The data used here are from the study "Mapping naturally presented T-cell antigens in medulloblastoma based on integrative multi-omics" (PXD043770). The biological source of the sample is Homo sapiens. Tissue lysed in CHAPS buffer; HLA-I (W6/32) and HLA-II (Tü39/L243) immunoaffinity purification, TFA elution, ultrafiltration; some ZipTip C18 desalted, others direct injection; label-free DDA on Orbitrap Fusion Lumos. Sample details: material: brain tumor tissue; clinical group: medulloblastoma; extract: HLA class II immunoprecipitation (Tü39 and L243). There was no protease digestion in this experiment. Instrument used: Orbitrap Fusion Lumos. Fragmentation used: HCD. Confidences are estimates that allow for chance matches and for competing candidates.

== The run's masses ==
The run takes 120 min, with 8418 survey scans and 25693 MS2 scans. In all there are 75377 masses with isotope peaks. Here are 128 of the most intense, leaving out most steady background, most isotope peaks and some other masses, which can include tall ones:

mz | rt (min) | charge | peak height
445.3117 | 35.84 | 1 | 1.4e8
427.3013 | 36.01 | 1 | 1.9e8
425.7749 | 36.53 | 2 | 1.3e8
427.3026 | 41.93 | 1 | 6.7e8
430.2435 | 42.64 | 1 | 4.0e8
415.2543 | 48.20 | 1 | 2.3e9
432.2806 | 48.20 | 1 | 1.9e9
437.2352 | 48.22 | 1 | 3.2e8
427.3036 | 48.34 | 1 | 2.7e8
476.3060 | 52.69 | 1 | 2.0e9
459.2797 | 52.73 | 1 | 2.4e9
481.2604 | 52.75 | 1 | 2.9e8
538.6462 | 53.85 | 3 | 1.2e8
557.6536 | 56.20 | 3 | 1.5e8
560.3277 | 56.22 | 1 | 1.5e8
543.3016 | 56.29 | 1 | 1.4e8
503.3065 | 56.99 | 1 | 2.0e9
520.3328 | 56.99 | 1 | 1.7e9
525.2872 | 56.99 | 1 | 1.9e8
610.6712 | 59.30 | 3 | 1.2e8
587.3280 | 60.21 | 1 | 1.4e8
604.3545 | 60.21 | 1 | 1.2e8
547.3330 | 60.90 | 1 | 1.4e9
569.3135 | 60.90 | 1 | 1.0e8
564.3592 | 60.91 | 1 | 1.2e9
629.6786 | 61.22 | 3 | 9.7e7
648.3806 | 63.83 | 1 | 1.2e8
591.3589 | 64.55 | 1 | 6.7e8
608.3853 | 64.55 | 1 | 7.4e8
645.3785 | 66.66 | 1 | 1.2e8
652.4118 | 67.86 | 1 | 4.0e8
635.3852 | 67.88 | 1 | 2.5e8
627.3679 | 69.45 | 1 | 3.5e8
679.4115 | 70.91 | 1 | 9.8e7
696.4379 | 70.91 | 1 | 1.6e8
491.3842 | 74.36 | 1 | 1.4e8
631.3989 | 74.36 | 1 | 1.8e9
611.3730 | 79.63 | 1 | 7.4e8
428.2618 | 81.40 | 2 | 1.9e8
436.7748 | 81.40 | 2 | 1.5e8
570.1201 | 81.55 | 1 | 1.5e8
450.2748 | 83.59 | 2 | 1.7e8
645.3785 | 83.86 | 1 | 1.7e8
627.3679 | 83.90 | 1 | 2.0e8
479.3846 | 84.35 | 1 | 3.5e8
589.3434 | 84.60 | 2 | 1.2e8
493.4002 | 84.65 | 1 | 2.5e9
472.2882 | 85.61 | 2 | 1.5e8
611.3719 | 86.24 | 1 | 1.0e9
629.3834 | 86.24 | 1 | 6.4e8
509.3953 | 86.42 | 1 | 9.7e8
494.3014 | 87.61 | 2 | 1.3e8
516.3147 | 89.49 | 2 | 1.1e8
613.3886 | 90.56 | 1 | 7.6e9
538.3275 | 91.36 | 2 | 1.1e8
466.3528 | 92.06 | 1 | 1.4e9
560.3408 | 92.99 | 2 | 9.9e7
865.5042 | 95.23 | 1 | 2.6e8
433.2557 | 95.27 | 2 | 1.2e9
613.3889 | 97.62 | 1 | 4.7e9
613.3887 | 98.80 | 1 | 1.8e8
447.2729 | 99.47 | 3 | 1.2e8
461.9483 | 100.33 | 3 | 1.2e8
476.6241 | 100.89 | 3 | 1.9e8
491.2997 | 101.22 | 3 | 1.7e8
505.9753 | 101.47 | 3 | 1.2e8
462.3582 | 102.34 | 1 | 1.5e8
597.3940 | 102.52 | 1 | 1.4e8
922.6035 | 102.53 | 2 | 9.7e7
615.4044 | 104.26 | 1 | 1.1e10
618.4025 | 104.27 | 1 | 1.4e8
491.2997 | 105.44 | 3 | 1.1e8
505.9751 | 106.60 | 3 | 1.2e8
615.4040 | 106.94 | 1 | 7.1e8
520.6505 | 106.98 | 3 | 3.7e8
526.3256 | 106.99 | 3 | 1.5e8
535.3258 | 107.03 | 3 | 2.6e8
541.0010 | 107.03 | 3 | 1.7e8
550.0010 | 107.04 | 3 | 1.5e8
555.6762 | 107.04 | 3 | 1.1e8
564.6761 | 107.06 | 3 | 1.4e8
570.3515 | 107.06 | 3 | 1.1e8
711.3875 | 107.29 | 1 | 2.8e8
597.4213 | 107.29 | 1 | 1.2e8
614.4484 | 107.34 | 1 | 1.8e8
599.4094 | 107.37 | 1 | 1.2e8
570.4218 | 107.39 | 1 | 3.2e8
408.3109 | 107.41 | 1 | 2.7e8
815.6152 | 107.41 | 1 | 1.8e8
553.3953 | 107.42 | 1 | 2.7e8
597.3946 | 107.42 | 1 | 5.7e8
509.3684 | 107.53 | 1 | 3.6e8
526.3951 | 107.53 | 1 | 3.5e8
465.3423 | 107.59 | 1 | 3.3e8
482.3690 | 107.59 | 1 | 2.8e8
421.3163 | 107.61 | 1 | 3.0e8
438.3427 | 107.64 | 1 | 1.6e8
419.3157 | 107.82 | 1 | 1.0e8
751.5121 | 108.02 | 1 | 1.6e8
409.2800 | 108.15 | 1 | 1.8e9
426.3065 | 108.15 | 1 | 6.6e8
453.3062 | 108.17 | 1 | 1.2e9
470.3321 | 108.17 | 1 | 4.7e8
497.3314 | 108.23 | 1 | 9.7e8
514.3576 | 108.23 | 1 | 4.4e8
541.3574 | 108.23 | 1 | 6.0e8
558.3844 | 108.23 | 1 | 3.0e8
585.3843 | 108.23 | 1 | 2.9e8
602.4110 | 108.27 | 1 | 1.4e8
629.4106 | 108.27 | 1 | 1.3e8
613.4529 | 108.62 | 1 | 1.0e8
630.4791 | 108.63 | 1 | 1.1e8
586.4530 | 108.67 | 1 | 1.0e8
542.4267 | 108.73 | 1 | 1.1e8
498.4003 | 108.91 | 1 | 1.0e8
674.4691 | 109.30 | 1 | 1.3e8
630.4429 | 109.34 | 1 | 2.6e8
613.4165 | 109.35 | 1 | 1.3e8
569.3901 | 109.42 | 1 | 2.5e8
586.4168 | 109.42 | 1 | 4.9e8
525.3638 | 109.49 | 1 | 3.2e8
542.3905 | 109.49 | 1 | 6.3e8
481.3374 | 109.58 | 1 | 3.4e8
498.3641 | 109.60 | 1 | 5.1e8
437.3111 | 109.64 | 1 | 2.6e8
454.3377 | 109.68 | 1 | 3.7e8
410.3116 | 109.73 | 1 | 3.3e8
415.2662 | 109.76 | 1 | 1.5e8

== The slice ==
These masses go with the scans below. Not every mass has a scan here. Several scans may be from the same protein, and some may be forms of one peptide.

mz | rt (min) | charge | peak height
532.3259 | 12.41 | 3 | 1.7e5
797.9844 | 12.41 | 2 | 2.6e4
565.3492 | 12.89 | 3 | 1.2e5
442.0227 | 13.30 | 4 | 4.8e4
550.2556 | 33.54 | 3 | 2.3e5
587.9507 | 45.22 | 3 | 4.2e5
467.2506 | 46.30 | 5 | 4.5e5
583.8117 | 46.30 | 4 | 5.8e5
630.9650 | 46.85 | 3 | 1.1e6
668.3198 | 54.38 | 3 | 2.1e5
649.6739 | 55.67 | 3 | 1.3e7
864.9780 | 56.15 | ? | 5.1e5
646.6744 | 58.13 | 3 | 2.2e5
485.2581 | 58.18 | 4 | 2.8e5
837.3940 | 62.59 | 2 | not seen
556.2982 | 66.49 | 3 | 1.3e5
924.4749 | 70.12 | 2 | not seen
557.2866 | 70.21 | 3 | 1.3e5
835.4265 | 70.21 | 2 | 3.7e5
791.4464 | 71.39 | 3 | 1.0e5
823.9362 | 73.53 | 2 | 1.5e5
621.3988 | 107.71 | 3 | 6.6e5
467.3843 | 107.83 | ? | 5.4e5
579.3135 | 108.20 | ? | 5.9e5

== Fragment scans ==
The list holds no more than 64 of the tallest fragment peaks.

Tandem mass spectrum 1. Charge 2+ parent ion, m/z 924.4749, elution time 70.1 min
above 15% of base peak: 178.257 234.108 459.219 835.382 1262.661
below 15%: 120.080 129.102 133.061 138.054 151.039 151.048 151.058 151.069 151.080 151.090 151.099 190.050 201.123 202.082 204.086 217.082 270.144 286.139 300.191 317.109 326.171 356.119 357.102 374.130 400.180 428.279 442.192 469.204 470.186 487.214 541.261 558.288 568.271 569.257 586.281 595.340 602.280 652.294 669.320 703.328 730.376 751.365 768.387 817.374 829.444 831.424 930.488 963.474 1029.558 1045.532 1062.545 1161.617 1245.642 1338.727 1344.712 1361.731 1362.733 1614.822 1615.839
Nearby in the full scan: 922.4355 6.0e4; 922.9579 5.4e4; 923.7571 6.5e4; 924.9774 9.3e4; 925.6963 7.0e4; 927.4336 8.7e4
What each peak is: 120.08 -> immonium F, 133.06 -> y1+, 201.12 -> VT internal, 202.08 -> b2+, 217.08 -> y2-NH3+, 234.11 -> y2+, 286.14 -> DGL internal, 300.19 -> VTV internal, 317.11 -> b3+, 326.17 -> PID internal, 356.12 -> b4-H2O+, 357.10 -> b4-NH3+, 374.13 -> b4+, 400.18 -> NDGL internal, 459.22 -> a5+, 469.20 -> b5-H2O+, 470.19 -> b5-NH3+, 487.21 -> b5+, 558.29 -> a6+, 568.27 -> b6-H2O+, 569.26 -> b6-NH3+, 586.28 -> b6+, 602.28 -> PIDFE internal, 669.32 -> b7-H2O+, 703.33 -> PIDFET internal, 768.39 -> b8-H2O+, 817.37 -> y7-H2O+, 835.38 -> y7+, 963.47 -> y8+, 1062.55 -> y9+, 1161.62 -> y10+, 1245.64 -> y11-NH3+, 1262.66 -> y11+, 1338.73 -> b13+, 1344.71 -> y12-NH3+, 1361.73 -> y12+, 1362.73 -> y12+ isotope, 1614.82 -> b15+, 1615.84 -> b15+ isotope
Peptide call: SNDGLVTVVKPIDFETN [very strong]
Source protein: Cadherin-2 (CDH2, P19022)

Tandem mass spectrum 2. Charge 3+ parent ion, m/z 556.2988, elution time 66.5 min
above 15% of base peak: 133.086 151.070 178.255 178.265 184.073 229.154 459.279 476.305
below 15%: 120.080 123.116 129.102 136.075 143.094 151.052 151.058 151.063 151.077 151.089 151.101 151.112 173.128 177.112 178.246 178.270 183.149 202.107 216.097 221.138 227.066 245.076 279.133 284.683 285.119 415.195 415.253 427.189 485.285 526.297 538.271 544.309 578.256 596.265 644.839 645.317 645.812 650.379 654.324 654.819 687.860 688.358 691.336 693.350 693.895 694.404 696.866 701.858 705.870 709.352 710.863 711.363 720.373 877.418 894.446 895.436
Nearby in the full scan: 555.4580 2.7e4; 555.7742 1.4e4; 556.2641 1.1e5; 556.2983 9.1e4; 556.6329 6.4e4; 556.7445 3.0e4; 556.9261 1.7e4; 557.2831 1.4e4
What each peak is: 227.07 -> b2-H2O+, 229.15 -> y2+, 245.08 -> b2+, 578.26 -> b5-H2O+, 596.27 -> b5+, 654.32 -> b11-H2O++, 654.82 -> b11-NH3++, 691.34 -> b6-H2O+, 709.35 -> b6+, 710.86 -> b12-H2O++, 711.36 -> b12-H2O++ isotope, 877.42 -> b7-H2O+, 895.44 -> b7+
Peptide call: EDTIHIWKTNSLPL [strong]
Source protein: Plexin-B2 (PLXNB2, O15031)

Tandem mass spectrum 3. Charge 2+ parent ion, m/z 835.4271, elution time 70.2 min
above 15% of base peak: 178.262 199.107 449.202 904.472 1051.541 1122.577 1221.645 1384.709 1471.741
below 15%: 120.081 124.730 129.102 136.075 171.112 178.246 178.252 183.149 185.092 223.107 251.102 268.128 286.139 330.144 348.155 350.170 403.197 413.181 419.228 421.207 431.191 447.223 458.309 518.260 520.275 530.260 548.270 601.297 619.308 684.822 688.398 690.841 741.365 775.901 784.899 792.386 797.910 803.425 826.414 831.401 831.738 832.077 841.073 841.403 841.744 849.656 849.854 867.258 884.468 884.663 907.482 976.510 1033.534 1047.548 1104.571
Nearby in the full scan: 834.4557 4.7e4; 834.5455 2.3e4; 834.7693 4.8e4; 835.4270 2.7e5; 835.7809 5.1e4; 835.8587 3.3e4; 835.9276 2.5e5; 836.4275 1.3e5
What each peak is: 120.08 -> immonium F, 136.08 -> immonium Y, 171.11 -> a2+, 185.09 -> PS internal, 199.11 -> b2+, 223.11 -> SY-CO internal, 251.10 -> SY internal, 268.13 -> b3-H2O+, 286.14 -> b3+, 330.14 -> PSY-H2O internal, 348.16 -> PSY internal, 350.17 -> SYV internal, 419.23 -> VAFT internal, 421.21 -> a4+, 431.19 -> b4-H2O+, 447.22 -> PSYV internal, 449.20 -> b4+, 458.31 -> y4+, 518.26 -> PSYVA internal, 520.28 -> a5+, 530.26 -> b5-H2O+, 548.27 -> b5+, 601.30 -> b6-H2O+, 619.31 -> b6+, 684.82 -> b12++, 688.40 -> y6+, 741.37 -> b13++, 775.90 -> y14-H2O++, 784.90 -> y14++, 797.91 -> b14++, 803.43 -> y7+, 826.41 -> precursor-H2O++, 904.47 -> y8+, 1033.53 -> y9-H2O+, 1051.54 -> y9+, 1104.57 -> y10-H2O+, 1122.58 -> y10+, 1221.65 -> y11+, 1384.71 -> y12+, 1471.74 -> y13+
Peptide call: TPSYVAFTDTERLIG [very strong]
Source protein: Heat shock cognate 71 kDa protein (HSPA8, P11142) (or a close relative)

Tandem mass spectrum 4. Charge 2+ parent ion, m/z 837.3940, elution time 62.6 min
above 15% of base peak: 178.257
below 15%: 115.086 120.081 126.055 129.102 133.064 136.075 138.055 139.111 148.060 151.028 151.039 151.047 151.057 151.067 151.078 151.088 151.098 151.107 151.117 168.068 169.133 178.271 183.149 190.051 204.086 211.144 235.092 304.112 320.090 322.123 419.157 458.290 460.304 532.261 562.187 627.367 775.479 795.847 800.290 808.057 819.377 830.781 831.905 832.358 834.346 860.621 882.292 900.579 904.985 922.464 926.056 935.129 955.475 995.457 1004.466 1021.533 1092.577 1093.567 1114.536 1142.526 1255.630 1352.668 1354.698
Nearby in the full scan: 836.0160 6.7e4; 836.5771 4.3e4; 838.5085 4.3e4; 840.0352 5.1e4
What each peak is: 120.08 -> immonium F, 136.08 -> immonium Y, 148.06 -> y1+, 235.09 -> y2+, 304.11 -> y3-H2O+, 320.09 -> b3+, 322.12 -> y3+, 419.16 -> b4+, 532.26 -> y5+, 922.46 -> y8+, 995.46 -> b9+, 1021.53 -> y9+, 1114.54 -> a10+, 1142.53 -> b10+, 1255.63 -> y11+, 1352.67 -> b12+, 1354.70 -> y12+
Peptide call: DGM[+15.9949]VYAVRSFPLSSE [very strong]
Source protein: Cadherin-2 (CDH2, P19022)

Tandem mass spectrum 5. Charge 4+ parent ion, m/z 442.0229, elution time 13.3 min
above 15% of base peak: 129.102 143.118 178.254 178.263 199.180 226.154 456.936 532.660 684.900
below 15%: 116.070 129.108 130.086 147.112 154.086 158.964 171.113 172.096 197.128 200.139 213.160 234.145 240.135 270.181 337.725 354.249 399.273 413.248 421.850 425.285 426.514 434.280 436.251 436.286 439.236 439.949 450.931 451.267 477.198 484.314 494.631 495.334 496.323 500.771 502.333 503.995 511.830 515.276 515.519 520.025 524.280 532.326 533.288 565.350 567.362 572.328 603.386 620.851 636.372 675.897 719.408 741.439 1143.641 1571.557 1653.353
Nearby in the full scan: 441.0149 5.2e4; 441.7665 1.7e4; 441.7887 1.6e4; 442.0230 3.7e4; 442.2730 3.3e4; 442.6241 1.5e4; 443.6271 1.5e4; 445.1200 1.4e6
What each peak is: 129.10 -> y1-H2O+, 130.09 -> y1-NH3+, 143.12 -> a2+, 147.11 -> y1+, 171.11 -> b2+, 234.15 -> y2+, 354.25 -> PKK internal, 456.94 -> y12+++, 494.63 -> y13+++, 532.33 -> y14+++, 532.66 -> y14+++ isotope, 565.35 -> y15+++, 572.33 -> y10++, 636.37 -> y11++, 675.90 -> y12-H2O++, 684.90 -> y12++, 741.44 -> y13++, 1143.64 -> y10+
Peptide call: AVLLPKKTESHKAKSK [very strong]
Source protein: Histone H2A type 2-C (H2AC20, Q16777)

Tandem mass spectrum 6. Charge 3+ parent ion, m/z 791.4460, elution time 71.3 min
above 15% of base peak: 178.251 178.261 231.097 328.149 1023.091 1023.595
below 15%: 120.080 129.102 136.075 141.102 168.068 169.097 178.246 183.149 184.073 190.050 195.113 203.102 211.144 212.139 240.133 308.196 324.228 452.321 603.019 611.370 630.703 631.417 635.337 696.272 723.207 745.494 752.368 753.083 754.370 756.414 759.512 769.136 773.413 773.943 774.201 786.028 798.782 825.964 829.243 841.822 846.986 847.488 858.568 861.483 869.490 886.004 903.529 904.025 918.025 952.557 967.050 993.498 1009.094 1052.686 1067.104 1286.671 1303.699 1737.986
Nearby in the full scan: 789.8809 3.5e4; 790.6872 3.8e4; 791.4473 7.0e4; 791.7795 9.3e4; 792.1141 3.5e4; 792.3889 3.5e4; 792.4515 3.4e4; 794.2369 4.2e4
What each peak is: 141.10 -> a2+, 169.10 -> b2+, 212.14 -> a3+, 231.10 -> y2+, 240.13 -> b3+, 308.20 -> LPP internal, 324.23 -> PLL internal, 328.15 -> y3+, 452.32 -> KPLL internal, 631.42 -> PLLPPL internal, 635.34 -> y6+, 754.37 -> PEERIE internal, 756.41 -> b14++, 869.49 -> b16++, 918.03 -> b17++, 993.50 -> b9+, 1023.09 -> b19++, 1023.60 -> b19++ isotope, 1067.10 -> y19++, 1286.67 -> b12+, 1737.99 -> b16+
Peptide call: APAPEERIEPPVKPLLPPLPPD [strong]
Source protein: Adipocyte enhancer-binding protein 1 (AEBP1, Q8IUX7)

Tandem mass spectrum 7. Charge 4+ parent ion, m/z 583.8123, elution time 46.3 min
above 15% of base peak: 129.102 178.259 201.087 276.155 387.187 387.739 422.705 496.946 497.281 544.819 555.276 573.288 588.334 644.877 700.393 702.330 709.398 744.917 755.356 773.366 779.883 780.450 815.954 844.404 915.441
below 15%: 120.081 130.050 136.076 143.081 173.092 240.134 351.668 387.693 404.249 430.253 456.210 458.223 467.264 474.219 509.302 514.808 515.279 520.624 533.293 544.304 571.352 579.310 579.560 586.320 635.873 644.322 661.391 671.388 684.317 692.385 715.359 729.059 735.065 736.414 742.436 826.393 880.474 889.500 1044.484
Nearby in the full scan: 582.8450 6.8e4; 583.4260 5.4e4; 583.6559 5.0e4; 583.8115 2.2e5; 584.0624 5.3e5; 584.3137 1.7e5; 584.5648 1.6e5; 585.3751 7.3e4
What each peak is: 130.05 -> b1+, 143.08 -> AA internal, 173.09 -> EA-CO internal, 201.09 -> EA internal, 276.16 -> y2+, 351.67 -> b6++, 387.19 -> b3+, 387.74 -> y6++, 404.25 -> y3+, 422.71 -> b8++, 430.25 -> y11+++, 456.21 -> b4-H2O+, 458.22 -> b9++, 474.22 -> b4+, 496.95 -> y13+++, 497.28 -> y13+++ isotope, 509.30 -> y8++, 515.28 -> y4-H2O+, 520.62 -> y14+++, 533.29 -> y4+, 544.30 -> y15+++, 544.82 -> y9++, 555.28 -> b5-H2O+, 573.29 -> b5+, 579.31 -> precursor-H2O++++, 579.56 -> precursor-NH3++++, 588.33 -> y10++, 635.87 -> y11-H2O++, 644.88 -> y11++, 661.39 -> y5+, 684.32 -> b6-H2O+, 700.39 -> y12-H2O++, 702.33 -> b6+, 709.40 -> y12++, 729.06 -> b20+++, 735.07 -> y20+++, 744.92 -> y13++, 755.36 -> b7-H2O+, 773.37 -> b7+, 779.88 -> b15++, 815.95 -> y15++, 826.39 -> b8-H2O+, 844.40 -> b8+, 880.47 -> y16++, 889.50 -> y7+, 915.44 -> b9+, 1044.48 -> b10+
Peptide call: [+42.0106]-SEKSVEAAAELSAKDLKEKKE [very strong]
Source protein: Parathymosin (PTMS, P20962)

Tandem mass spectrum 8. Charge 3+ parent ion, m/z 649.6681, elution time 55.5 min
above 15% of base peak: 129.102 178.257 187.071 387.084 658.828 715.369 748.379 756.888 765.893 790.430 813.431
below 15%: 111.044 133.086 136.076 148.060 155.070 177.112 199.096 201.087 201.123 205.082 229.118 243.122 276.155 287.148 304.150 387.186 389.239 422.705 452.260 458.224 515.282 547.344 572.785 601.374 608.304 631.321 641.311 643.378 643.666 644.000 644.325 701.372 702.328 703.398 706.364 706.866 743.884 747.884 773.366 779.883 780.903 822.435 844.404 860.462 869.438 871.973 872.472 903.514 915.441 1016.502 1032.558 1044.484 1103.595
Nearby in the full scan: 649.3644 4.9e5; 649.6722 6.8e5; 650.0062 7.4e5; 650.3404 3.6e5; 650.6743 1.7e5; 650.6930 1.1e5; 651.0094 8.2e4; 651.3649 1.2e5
Relative to scan 7, the neutral mass is about 385.24 Da lighter. Shared peaks include scan 7's b7+, b8+, b8++, b9+, b9++, b10+, b15++ and y2+. Shifted by that mass, divided by the ion's charge: that scan's y4+ to 148.06 (y1+ here), y11++ to 452.26 (y8++ here).
What each peak is: 148.06 -> y1+, 276.16 -> y2+, 287.15 -> b5++, 387.19 -> b3+, 389.24 -> y3+, 422.71 -> b8++, 452.26 -> y8++, 458.22 -> b9++, 643.67 -> precursor-H2O+++, 644.00 -> precursor-H2O+++ isotope, 702.33 -> b6+, 703.40 -> y6+, 773.37 -> b7+, 779.88 -> b15++, 780.90 -> y15++, 790.43 -> y7+, 844.40 -> b8+, 903.51 -> y8+, 915.44 -> b9+, 1032.56 -> y9+, 1044.48 -> b10+, 1103.60 -> y10+
Peptide call: [+42.0106]-SEKSVEAAAELSAKDLKE [very strong]
Source protein: Parathymosin (PTMS, P20962)

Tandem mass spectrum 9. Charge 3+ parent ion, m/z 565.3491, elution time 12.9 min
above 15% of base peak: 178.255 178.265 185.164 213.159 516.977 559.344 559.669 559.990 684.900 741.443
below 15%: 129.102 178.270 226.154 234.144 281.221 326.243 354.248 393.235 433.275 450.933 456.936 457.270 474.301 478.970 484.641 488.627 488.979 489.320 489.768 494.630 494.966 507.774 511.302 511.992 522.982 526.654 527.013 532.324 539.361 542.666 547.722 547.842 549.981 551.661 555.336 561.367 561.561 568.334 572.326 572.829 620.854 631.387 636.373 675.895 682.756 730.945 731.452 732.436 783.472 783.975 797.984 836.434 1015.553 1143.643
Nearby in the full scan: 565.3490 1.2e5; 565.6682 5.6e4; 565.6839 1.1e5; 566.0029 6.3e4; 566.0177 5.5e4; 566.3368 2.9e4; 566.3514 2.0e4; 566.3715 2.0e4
Compared with scan 5, the neutral mass is about 71.04 Da lighter. Shared peaks include that scan's y10+, y10++, y11++, y12++, y12+++, y13++, y13+++ and y14+++.
What each peak is: 129.10 -> y1-H2O+, 185.16 -> a2+, 213.16 -> b2+, 234.14 -> y2+, 326.24 -> b3+, 354.25 -> PKK internal, 393.24 -> y7++, 433.28 -> y4+, 456.94 -> y12+++, 457.27 -> y12+++ isotope, 494.63 -> y13+++, 494.97 -> y13+++ isotope, 532.32 -> y14+++, 559.34 -> precursor-H2O+++, 559.67 -> precursor-NH3+++, 561.37 -> y5+, 572.33 -> y10++, 572.83 -> y10++ isotope, 631.39 -> b11++, 636.37 -> y11++, 675.90 -> y12-H2O++, 684.90 -> y12++, 730.95 -> b13++, 732.44 -> y13-H2O++, 741.44 -> y13++, 797.98 -> y14++, 1015.55 -> y9+, 1143.64 -> y10+
Peptide call: VLLPKKTESHKAKSK [very strong]
Source protein: Histone H2A type 2-C (H2AC20, Q16777)

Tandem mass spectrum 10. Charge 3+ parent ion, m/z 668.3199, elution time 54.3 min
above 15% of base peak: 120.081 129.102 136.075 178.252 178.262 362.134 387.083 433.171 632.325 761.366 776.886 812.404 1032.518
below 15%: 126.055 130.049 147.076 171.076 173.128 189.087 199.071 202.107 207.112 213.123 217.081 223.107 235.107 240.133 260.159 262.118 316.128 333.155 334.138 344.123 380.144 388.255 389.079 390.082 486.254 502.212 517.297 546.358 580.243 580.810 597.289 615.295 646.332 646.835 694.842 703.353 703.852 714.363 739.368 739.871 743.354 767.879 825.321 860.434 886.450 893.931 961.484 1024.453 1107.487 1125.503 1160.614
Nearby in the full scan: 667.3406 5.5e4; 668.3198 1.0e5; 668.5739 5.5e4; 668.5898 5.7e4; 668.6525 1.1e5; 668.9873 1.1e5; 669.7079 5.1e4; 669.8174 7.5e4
What each peak is: 120.08 -> immonium F, 130.05 -> y1-NH3+, 136.08 -> immonium Y, 147.08 -> y1+, 189.09 -> a2+, 199.07 -> b2-H2O+, 207.11 -> YA-CO internal, 217.08 -> b2+, 235.11 -> YA internal, 260.16 -> y2+, 262.12 -> FN internal, 333.16 -> AFN internal, 362.13 -> b3-H2O+, 380.14 -> b3+, 388.26 -> y3+, 433.17 -> b4-H2O+, 486.25 -> DEKL internal, 502.21 -> EDEK internal, 517.30 -> y4+, 580.24 -> b5-H2O+, 580.81 -> y10++, 615.30 -> y5-NH3+, 632.33 -> y5+, 646.33 -> y11++, 646.84 -> y11++ isotope, 694.84 -> y12-NH3++, 703.35 -> y12++, 703.85 -> y12++ isotope, 743.35 -> y6-H2O+, 761.37 -> y6+, 767.88 -> y13-H2O++, 776.89 -> y13++, 812.40 -> y14++, 825.32 -> b7-H2O+, 860.43 -> y7+, 893.93 -> y15++, 961.48 -> y8+, 1024.45 -> b9-H2O+, 1032.52 -> y9+, 1125.50 -> b10-H2O+, 1160.61 -> y10+
Peptide call: ESYAFNMKATVEDEKLQ [very strong]
Source protein: Heat shock cognate 71 kDa protein (HSPA8, P11142)

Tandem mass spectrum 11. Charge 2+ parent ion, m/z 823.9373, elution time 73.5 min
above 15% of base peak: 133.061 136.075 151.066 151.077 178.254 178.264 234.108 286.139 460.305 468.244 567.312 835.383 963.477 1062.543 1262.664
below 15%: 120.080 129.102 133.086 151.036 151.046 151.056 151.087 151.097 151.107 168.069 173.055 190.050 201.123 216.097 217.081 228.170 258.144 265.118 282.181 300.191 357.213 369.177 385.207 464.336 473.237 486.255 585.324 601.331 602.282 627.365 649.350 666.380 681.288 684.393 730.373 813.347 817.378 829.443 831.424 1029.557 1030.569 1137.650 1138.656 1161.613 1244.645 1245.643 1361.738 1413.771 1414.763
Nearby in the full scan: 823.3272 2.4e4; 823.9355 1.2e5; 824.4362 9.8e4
Compared with scan 1, the neutral mass is about 201.08 Da lighter. The peaks in common include scan 1's y1+, y2+, y7+, y8+, y9+, y10+, y11+ and y12+. Moved by the same mass: that scan's b4+ to 173.06 (b2+ here), b5+ to 286.14 (b3+ here), b6+ to 385.21 (b4+ here), b13+ to 1137.65 (b11+ here), b15+ to 1413.77 (b13+ here).
What each peak is: 120.08 -> immonium F, 133.06 -> y1+, 173.06 -> b2+, 201.12 -> VT internal, 216.10 -> y2-H2O+, 217.08 -> y2-NH3+, 228.17 -> VK internal, 234.11 -> y2+, 258.14 -> a3+, 282.18 -> VTV-H2O internal, 286.14 -> b3+, 300.19 -> VTV internal, 357.21 -> a4+, 385.21 -> b4+, 468.24 -> b5-H2O+, 473.24 -> y8-H2O++, 486.26 -> b5+, 567.31 -> b6-H2O+, 585.32 -> b6+, 602.28 -> PIDFE internal, 666.38 -> b7-H2O+, 684.39 -> b7+, 817.38 -> y7-H2O+, 835.38 -> y7+, 963.48 -> y8+, 1062.54 -> y9+, 1137.65 -> b11+, 1138.66 -> b11+ isotope, 1161.61 -> y10+, 1244.65 -> y11-H2O+, 1245.64 -> y11-NH3+, 1262.66 -> y11+, 1361.74 -> y12+, 1413.77 -> b13+, 1414.76 -> b13+ isotope
Peptide call: DGLVTVVKPIDFETN [very strong]
Source protein: Cadherin-2 (CDH2, P19022)

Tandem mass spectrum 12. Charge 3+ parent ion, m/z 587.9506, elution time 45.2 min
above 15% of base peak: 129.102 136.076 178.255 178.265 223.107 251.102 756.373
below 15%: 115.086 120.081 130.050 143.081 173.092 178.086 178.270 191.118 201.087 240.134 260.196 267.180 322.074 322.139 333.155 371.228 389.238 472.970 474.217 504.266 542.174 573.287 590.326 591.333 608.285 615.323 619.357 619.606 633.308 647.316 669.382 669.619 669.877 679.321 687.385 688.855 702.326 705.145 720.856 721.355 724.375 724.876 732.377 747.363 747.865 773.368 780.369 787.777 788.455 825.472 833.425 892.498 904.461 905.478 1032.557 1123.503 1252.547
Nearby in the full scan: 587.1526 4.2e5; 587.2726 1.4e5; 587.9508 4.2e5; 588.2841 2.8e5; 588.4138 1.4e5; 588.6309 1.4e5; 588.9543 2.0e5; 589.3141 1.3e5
What each peak is: 120.08 -> immonium F, 136.08 -> immonium Y, 173.09 -> AT internal, 223.11 -> a2+, 251.10 -> b2+, 260.20 -> y2+, 322.14 -> b3+, 333.16 -> AFN internal, 371.23 -> y3-H2O+, 389.24 -> y3+, 504.27 -> y4+, 615.32 -> y11-CH4SO++, 633.31 -> y5+, 647.32 -> y11++, 688.86 -> y12-CH4SO++, 720.86 -> y12++, 721.36 -> y12++ isotope, 724.38 -> y13-CH4SO++, 724.88 -> y13-CH4SO++ isotope, 732.38 -> y6+, 747.36 -> y13-H2O++, 747.87 -> y13-NH3++, 756.37 -> y13++, 833.43 -> y7+, 904.46 -> y8+, 1032.56 -> y9+
Peptide call: SYAFNM[+15.9949]KATVEDEKL [very strong]
Source protein: Heat shock cognate 71 kDa protein (HSPA8, P11142)

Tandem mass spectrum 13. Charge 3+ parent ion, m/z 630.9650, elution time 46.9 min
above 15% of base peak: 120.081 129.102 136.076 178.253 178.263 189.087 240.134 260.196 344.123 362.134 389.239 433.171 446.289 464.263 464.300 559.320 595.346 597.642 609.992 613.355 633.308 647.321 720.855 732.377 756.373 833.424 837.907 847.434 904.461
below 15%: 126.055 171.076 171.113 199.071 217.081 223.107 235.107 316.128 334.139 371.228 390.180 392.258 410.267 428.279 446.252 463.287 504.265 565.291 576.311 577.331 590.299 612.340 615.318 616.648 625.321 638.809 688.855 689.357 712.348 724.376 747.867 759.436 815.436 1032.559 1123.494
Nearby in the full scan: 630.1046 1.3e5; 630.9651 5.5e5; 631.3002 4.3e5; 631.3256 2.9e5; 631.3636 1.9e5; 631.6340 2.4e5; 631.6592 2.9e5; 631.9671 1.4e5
Against scan 12, this peptide measures about 129.04 Da heavier. The peaks in common include scan 12's y5+, y6+, y7+, y8+, y9+, y11++, y12++ and y13++.
What each peak is: 120.08 -> immonium F, 136.08 -> immonium Y, 189.09 -> a2+, 199.07 -> b2-H2O+, 217.08 -> b2+, 235.11 -> YA internal, 260.20 -> y2+, 362.13 -> b3-H2O+, 371.23 -> y3-H2O+, 389.24 -> y3+, 390.18 -> NM[+15.9949]K internal, 433.17 -> b4-H2O+, 504.27 -> y4+, 590.30 -> y10++, 615.32 -> y11-CH4SO++, 633.31 -> y5+, 638.81 -> y11-NH3++, 647.32 -> y11++, 688.86 -> y12-CH4SO++, 689.36 -> y12-CH4SO++ isotope, 712.35 -> y12-NH3++, 720.86 -> y12++, 724.38 -> y13-CH4SO++, 732.38 -> y6+, 747.87 -> y13-NH3++, 756.37 -> y13++, 833.42 -> y7+, 837.91 -> y14++, 904.46 -> y8+, 1032.56 -> y9+
Peptide call: ESYAFNM[+15.9949]KATVEDEKL [very strong]
Source protein: Heat shock cognate 71 kDa protein (HSPA8, P11142)

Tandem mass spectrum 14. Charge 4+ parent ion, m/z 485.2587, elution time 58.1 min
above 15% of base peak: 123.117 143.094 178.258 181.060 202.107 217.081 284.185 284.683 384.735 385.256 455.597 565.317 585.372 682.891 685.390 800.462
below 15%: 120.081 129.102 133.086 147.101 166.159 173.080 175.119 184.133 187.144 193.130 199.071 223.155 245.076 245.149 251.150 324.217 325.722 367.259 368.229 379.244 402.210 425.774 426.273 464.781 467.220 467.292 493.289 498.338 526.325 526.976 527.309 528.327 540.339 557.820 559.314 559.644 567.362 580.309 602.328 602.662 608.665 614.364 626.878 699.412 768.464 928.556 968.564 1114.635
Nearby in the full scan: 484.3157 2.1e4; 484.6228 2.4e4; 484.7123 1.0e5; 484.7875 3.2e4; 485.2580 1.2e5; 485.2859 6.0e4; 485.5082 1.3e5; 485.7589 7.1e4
What each peak is: 175.12 -> y1+, 193.13 -> y3++, 217.08 -> a2+, 245.08 -> b2+, 284.19 -> y5-H2O++, 368.23 -> y3-NH3+, 385.26 -> y3+, 455.60 -> y11+++, 464.78 -> y8++, 493.29 -> y12+++, 498.34 -> y4+, 526.98 -> y13+++, 527.31 -> y13+++ isotope, 557.82 -> y9++, 565.32 -> y14+++, 567.36 -> y5-H2O+, 585.37 -> y5+, 614.36 -> y10++, 682.89 -> y11++, 699.41 -> y6+, 800.46 -> y7+, 928.56 -> y8+, 1114.64 -> y9+
Peptide call: DEDTIHIWKTNSLPLR [very strong]
Source protein: Plexin-B2 (PLXNB2, O15031)

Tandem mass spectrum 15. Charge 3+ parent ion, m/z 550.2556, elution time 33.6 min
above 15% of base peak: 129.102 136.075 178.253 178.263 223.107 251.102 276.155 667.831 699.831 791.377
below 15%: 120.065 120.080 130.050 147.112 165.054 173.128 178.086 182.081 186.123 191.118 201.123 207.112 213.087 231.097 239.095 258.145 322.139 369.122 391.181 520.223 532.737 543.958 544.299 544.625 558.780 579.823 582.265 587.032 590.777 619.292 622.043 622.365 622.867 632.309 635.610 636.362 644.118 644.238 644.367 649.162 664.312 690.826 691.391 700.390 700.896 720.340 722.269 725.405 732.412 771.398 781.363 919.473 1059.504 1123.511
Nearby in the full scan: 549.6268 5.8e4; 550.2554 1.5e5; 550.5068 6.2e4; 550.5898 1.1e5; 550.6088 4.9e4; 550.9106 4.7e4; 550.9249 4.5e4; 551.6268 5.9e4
Relative to scan 12, the neutral mass is about 113.09 Da lighter. The peaks in common include scan 12's b2+ and b3+. Moved by the same mass: that scan's y2+ to 147.11 (y1+ here), y3+ to 276.16 (y2+ here), y4+ to 391.18 (y3+ here), y5+ to 520.22 (y4+ here), y6+ to 619.29 (y5+ here).
What each peak is: 120.08 -> immonium F, 129.10 -> y1-H2O+, 136.08 -> immonium Y, 147.11 -> y1+, 173.13 -> TV-CO internal, 201.12 -> TV internal, 223.11 -> a2+, 251.10 -> b2+, 258.15 -> y2-H2O+, 276.16 -> y2+, 322.14 -> b3+, 391.18 -> y3+, 520.22 -> y4+, 558.78 -> y10-CH4SO++, 582.27 -> y10-NH3++, 590.78 -> y10++, 619.29 -> y5+, 632.31 -> y11-CH4SO++, 664.31 -> y11++, 667.83 -> y12-CH4SO++, 690.83 -> y12-H2O++, 699.83 -> y12++, 720.34 -> y6+, 781.36 -> y13++, 791.38 -> y7+, 919.47 -> y8+
Peptide call: SYAFNM[+15.9949]KATVEDEK [very strong]
Source protein: Heat shock cognate 71 kDa protein (HSPA8, P11142)

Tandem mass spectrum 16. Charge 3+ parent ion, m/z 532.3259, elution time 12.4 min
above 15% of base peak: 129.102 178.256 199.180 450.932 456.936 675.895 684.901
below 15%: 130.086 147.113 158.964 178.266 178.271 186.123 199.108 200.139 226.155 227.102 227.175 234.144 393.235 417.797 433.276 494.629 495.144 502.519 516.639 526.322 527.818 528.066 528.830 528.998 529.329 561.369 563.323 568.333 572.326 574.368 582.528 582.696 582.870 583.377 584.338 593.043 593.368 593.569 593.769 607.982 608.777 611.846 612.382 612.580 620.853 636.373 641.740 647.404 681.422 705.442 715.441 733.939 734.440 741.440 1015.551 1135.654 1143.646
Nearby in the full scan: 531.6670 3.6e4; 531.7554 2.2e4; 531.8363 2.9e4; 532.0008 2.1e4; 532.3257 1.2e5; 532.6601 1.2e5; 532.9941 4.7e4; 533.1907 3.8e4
Compared with scan 9, the neutral mass is about 99.07 Da lighter. The peaks in common include scan 9's y9+, y10+, y10++, y11++, y12++, y12+++, y13++ and y13+++. Shifted by that mass, divided by the ion's charge: that scan's b3+ to 227.18 (b2+ here), b13++ to 681.42 (b12++ here).
What each peak is: 129.10 -> y1-H2O+, 130.09 -> y1-NH3+, 147.11 -> y1+, 199.18 -> a2+, 227.18 -> b2+, 234.14 -> y2+, 393.24 -> y7++, 433.28 -> y4+, 456.94 -> y12+++, 494.63 -> y13+++, 526.32 -> precursor-H2O+++, 561.37 -> y5+, 563.32 -> y10-H2O++, 572.33 -> y10++, 584.34 -> PKKTE internal, 636.37 -> y11++, 675.90 -> y12-H2O++, 681.42 -> b12++, 684.90 -> y12++, 741.44 -> y13++, 1015.55 -> y9+, 1143.65 -> y10+
Peptide call: LLPKKTESHKAKSK [very strong]
Source protein: Histone H2A type 2-C (H2AC20, Q16777)

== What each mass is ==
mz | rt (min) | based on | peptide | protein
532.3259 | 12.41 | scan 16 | LLPKKTESHKAKSK | H2AC20
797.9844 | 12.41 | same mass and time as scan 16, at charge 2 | LLPKKTESHKAKSK | H2AC20
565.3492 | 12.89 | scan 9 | VLLPKKTESHKAKSK | H2AC20
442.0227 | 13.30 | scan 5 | AVLLPKKTESHKAKSK | H2AC20
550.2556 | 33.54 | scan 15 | SYAFNM[+15.9949]KATVEDEK | HSPA8
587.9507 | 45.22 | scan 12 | SYAFNM[+15.9949]KATVEDEKL | HSPA8
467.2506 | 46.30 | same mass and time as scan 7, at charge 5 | [+42.0106]-SEKSVEAAAELSAKDLKEKKE | PTMS
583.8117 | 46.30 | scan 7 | [+42.0106]-SEKSVEAAAELSAKDLKEKKE | PTMS
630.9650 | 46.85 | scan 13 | ESYAFNM[+15.9949]KATVEDEKL | HSPA8
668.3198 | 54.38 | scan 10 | ESYAFNMKATVEDEKLQ | HSPA8
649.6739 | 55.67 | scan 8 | [+42.0106]-SEKSVEAAAELSAKDLKE | PTMS
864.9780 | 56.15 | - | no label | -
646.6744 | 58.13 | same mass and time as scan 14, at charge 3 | DEDTIHIWKTNSLPLR | PLXNB2
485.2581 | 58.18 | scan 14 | DEDTIHIWKTNSLPLR | PLXNB2
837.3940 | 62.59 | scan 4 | DGM[+15.9949]VYAVRSFPLSSE | CDH2
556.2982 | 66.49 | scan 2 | EDTIHIWKTNSLPL | PLXNB2
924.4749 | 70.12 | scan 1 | SNDGLVTVVKPIDFETN | CDH2
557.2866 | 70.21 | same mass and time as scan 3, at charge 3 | TPSYVAFTDTERLIG | HSPA8 (or a close relative)
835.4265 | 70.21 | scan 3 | TPSYVAFTDTERLIG | HSPA8 (or a close relative)
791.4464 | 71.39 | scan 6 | APAPEERIEPPVKPLLPPLPPD | AEBP1
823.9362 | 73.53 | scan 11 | DGLVTVVKPIDFETN | CDH2
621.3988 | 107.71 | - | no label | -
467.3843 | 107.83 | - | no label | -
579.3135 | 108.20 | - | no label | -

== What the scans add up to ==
- Scans 1, 4 and 11: 3 peptides of Cadherin-2 (CDH2, P19022). These scans cover residues 84-98 and 439-455 of its 906 residues.
- Scans 2 and 14: 2 peptides of Plexin-B2 (PLXNB2, O15031). These scans cover residues 1672-1687 of its 1838 residues.
- Scans 3, 10, 12, 13 and 15: 5 peptides of Heat shock cognate 71 kDa protein (HSPA8, P11142). These scans cover residues 38-52 and 543-559 of its 646 residues. 1 of the peptides could also come from a close relative.
- Scans 5, 9 and 16: 3 peptides of Histone H2A type 2-C (H2AC20, Q16777). These scans cover residues 114-129 of its 129 residues.
- Scans 7 and 8: 2 peptides of Parathymosin (PTMS, P20962). These scans cover residues 2-22 of its 102 residues.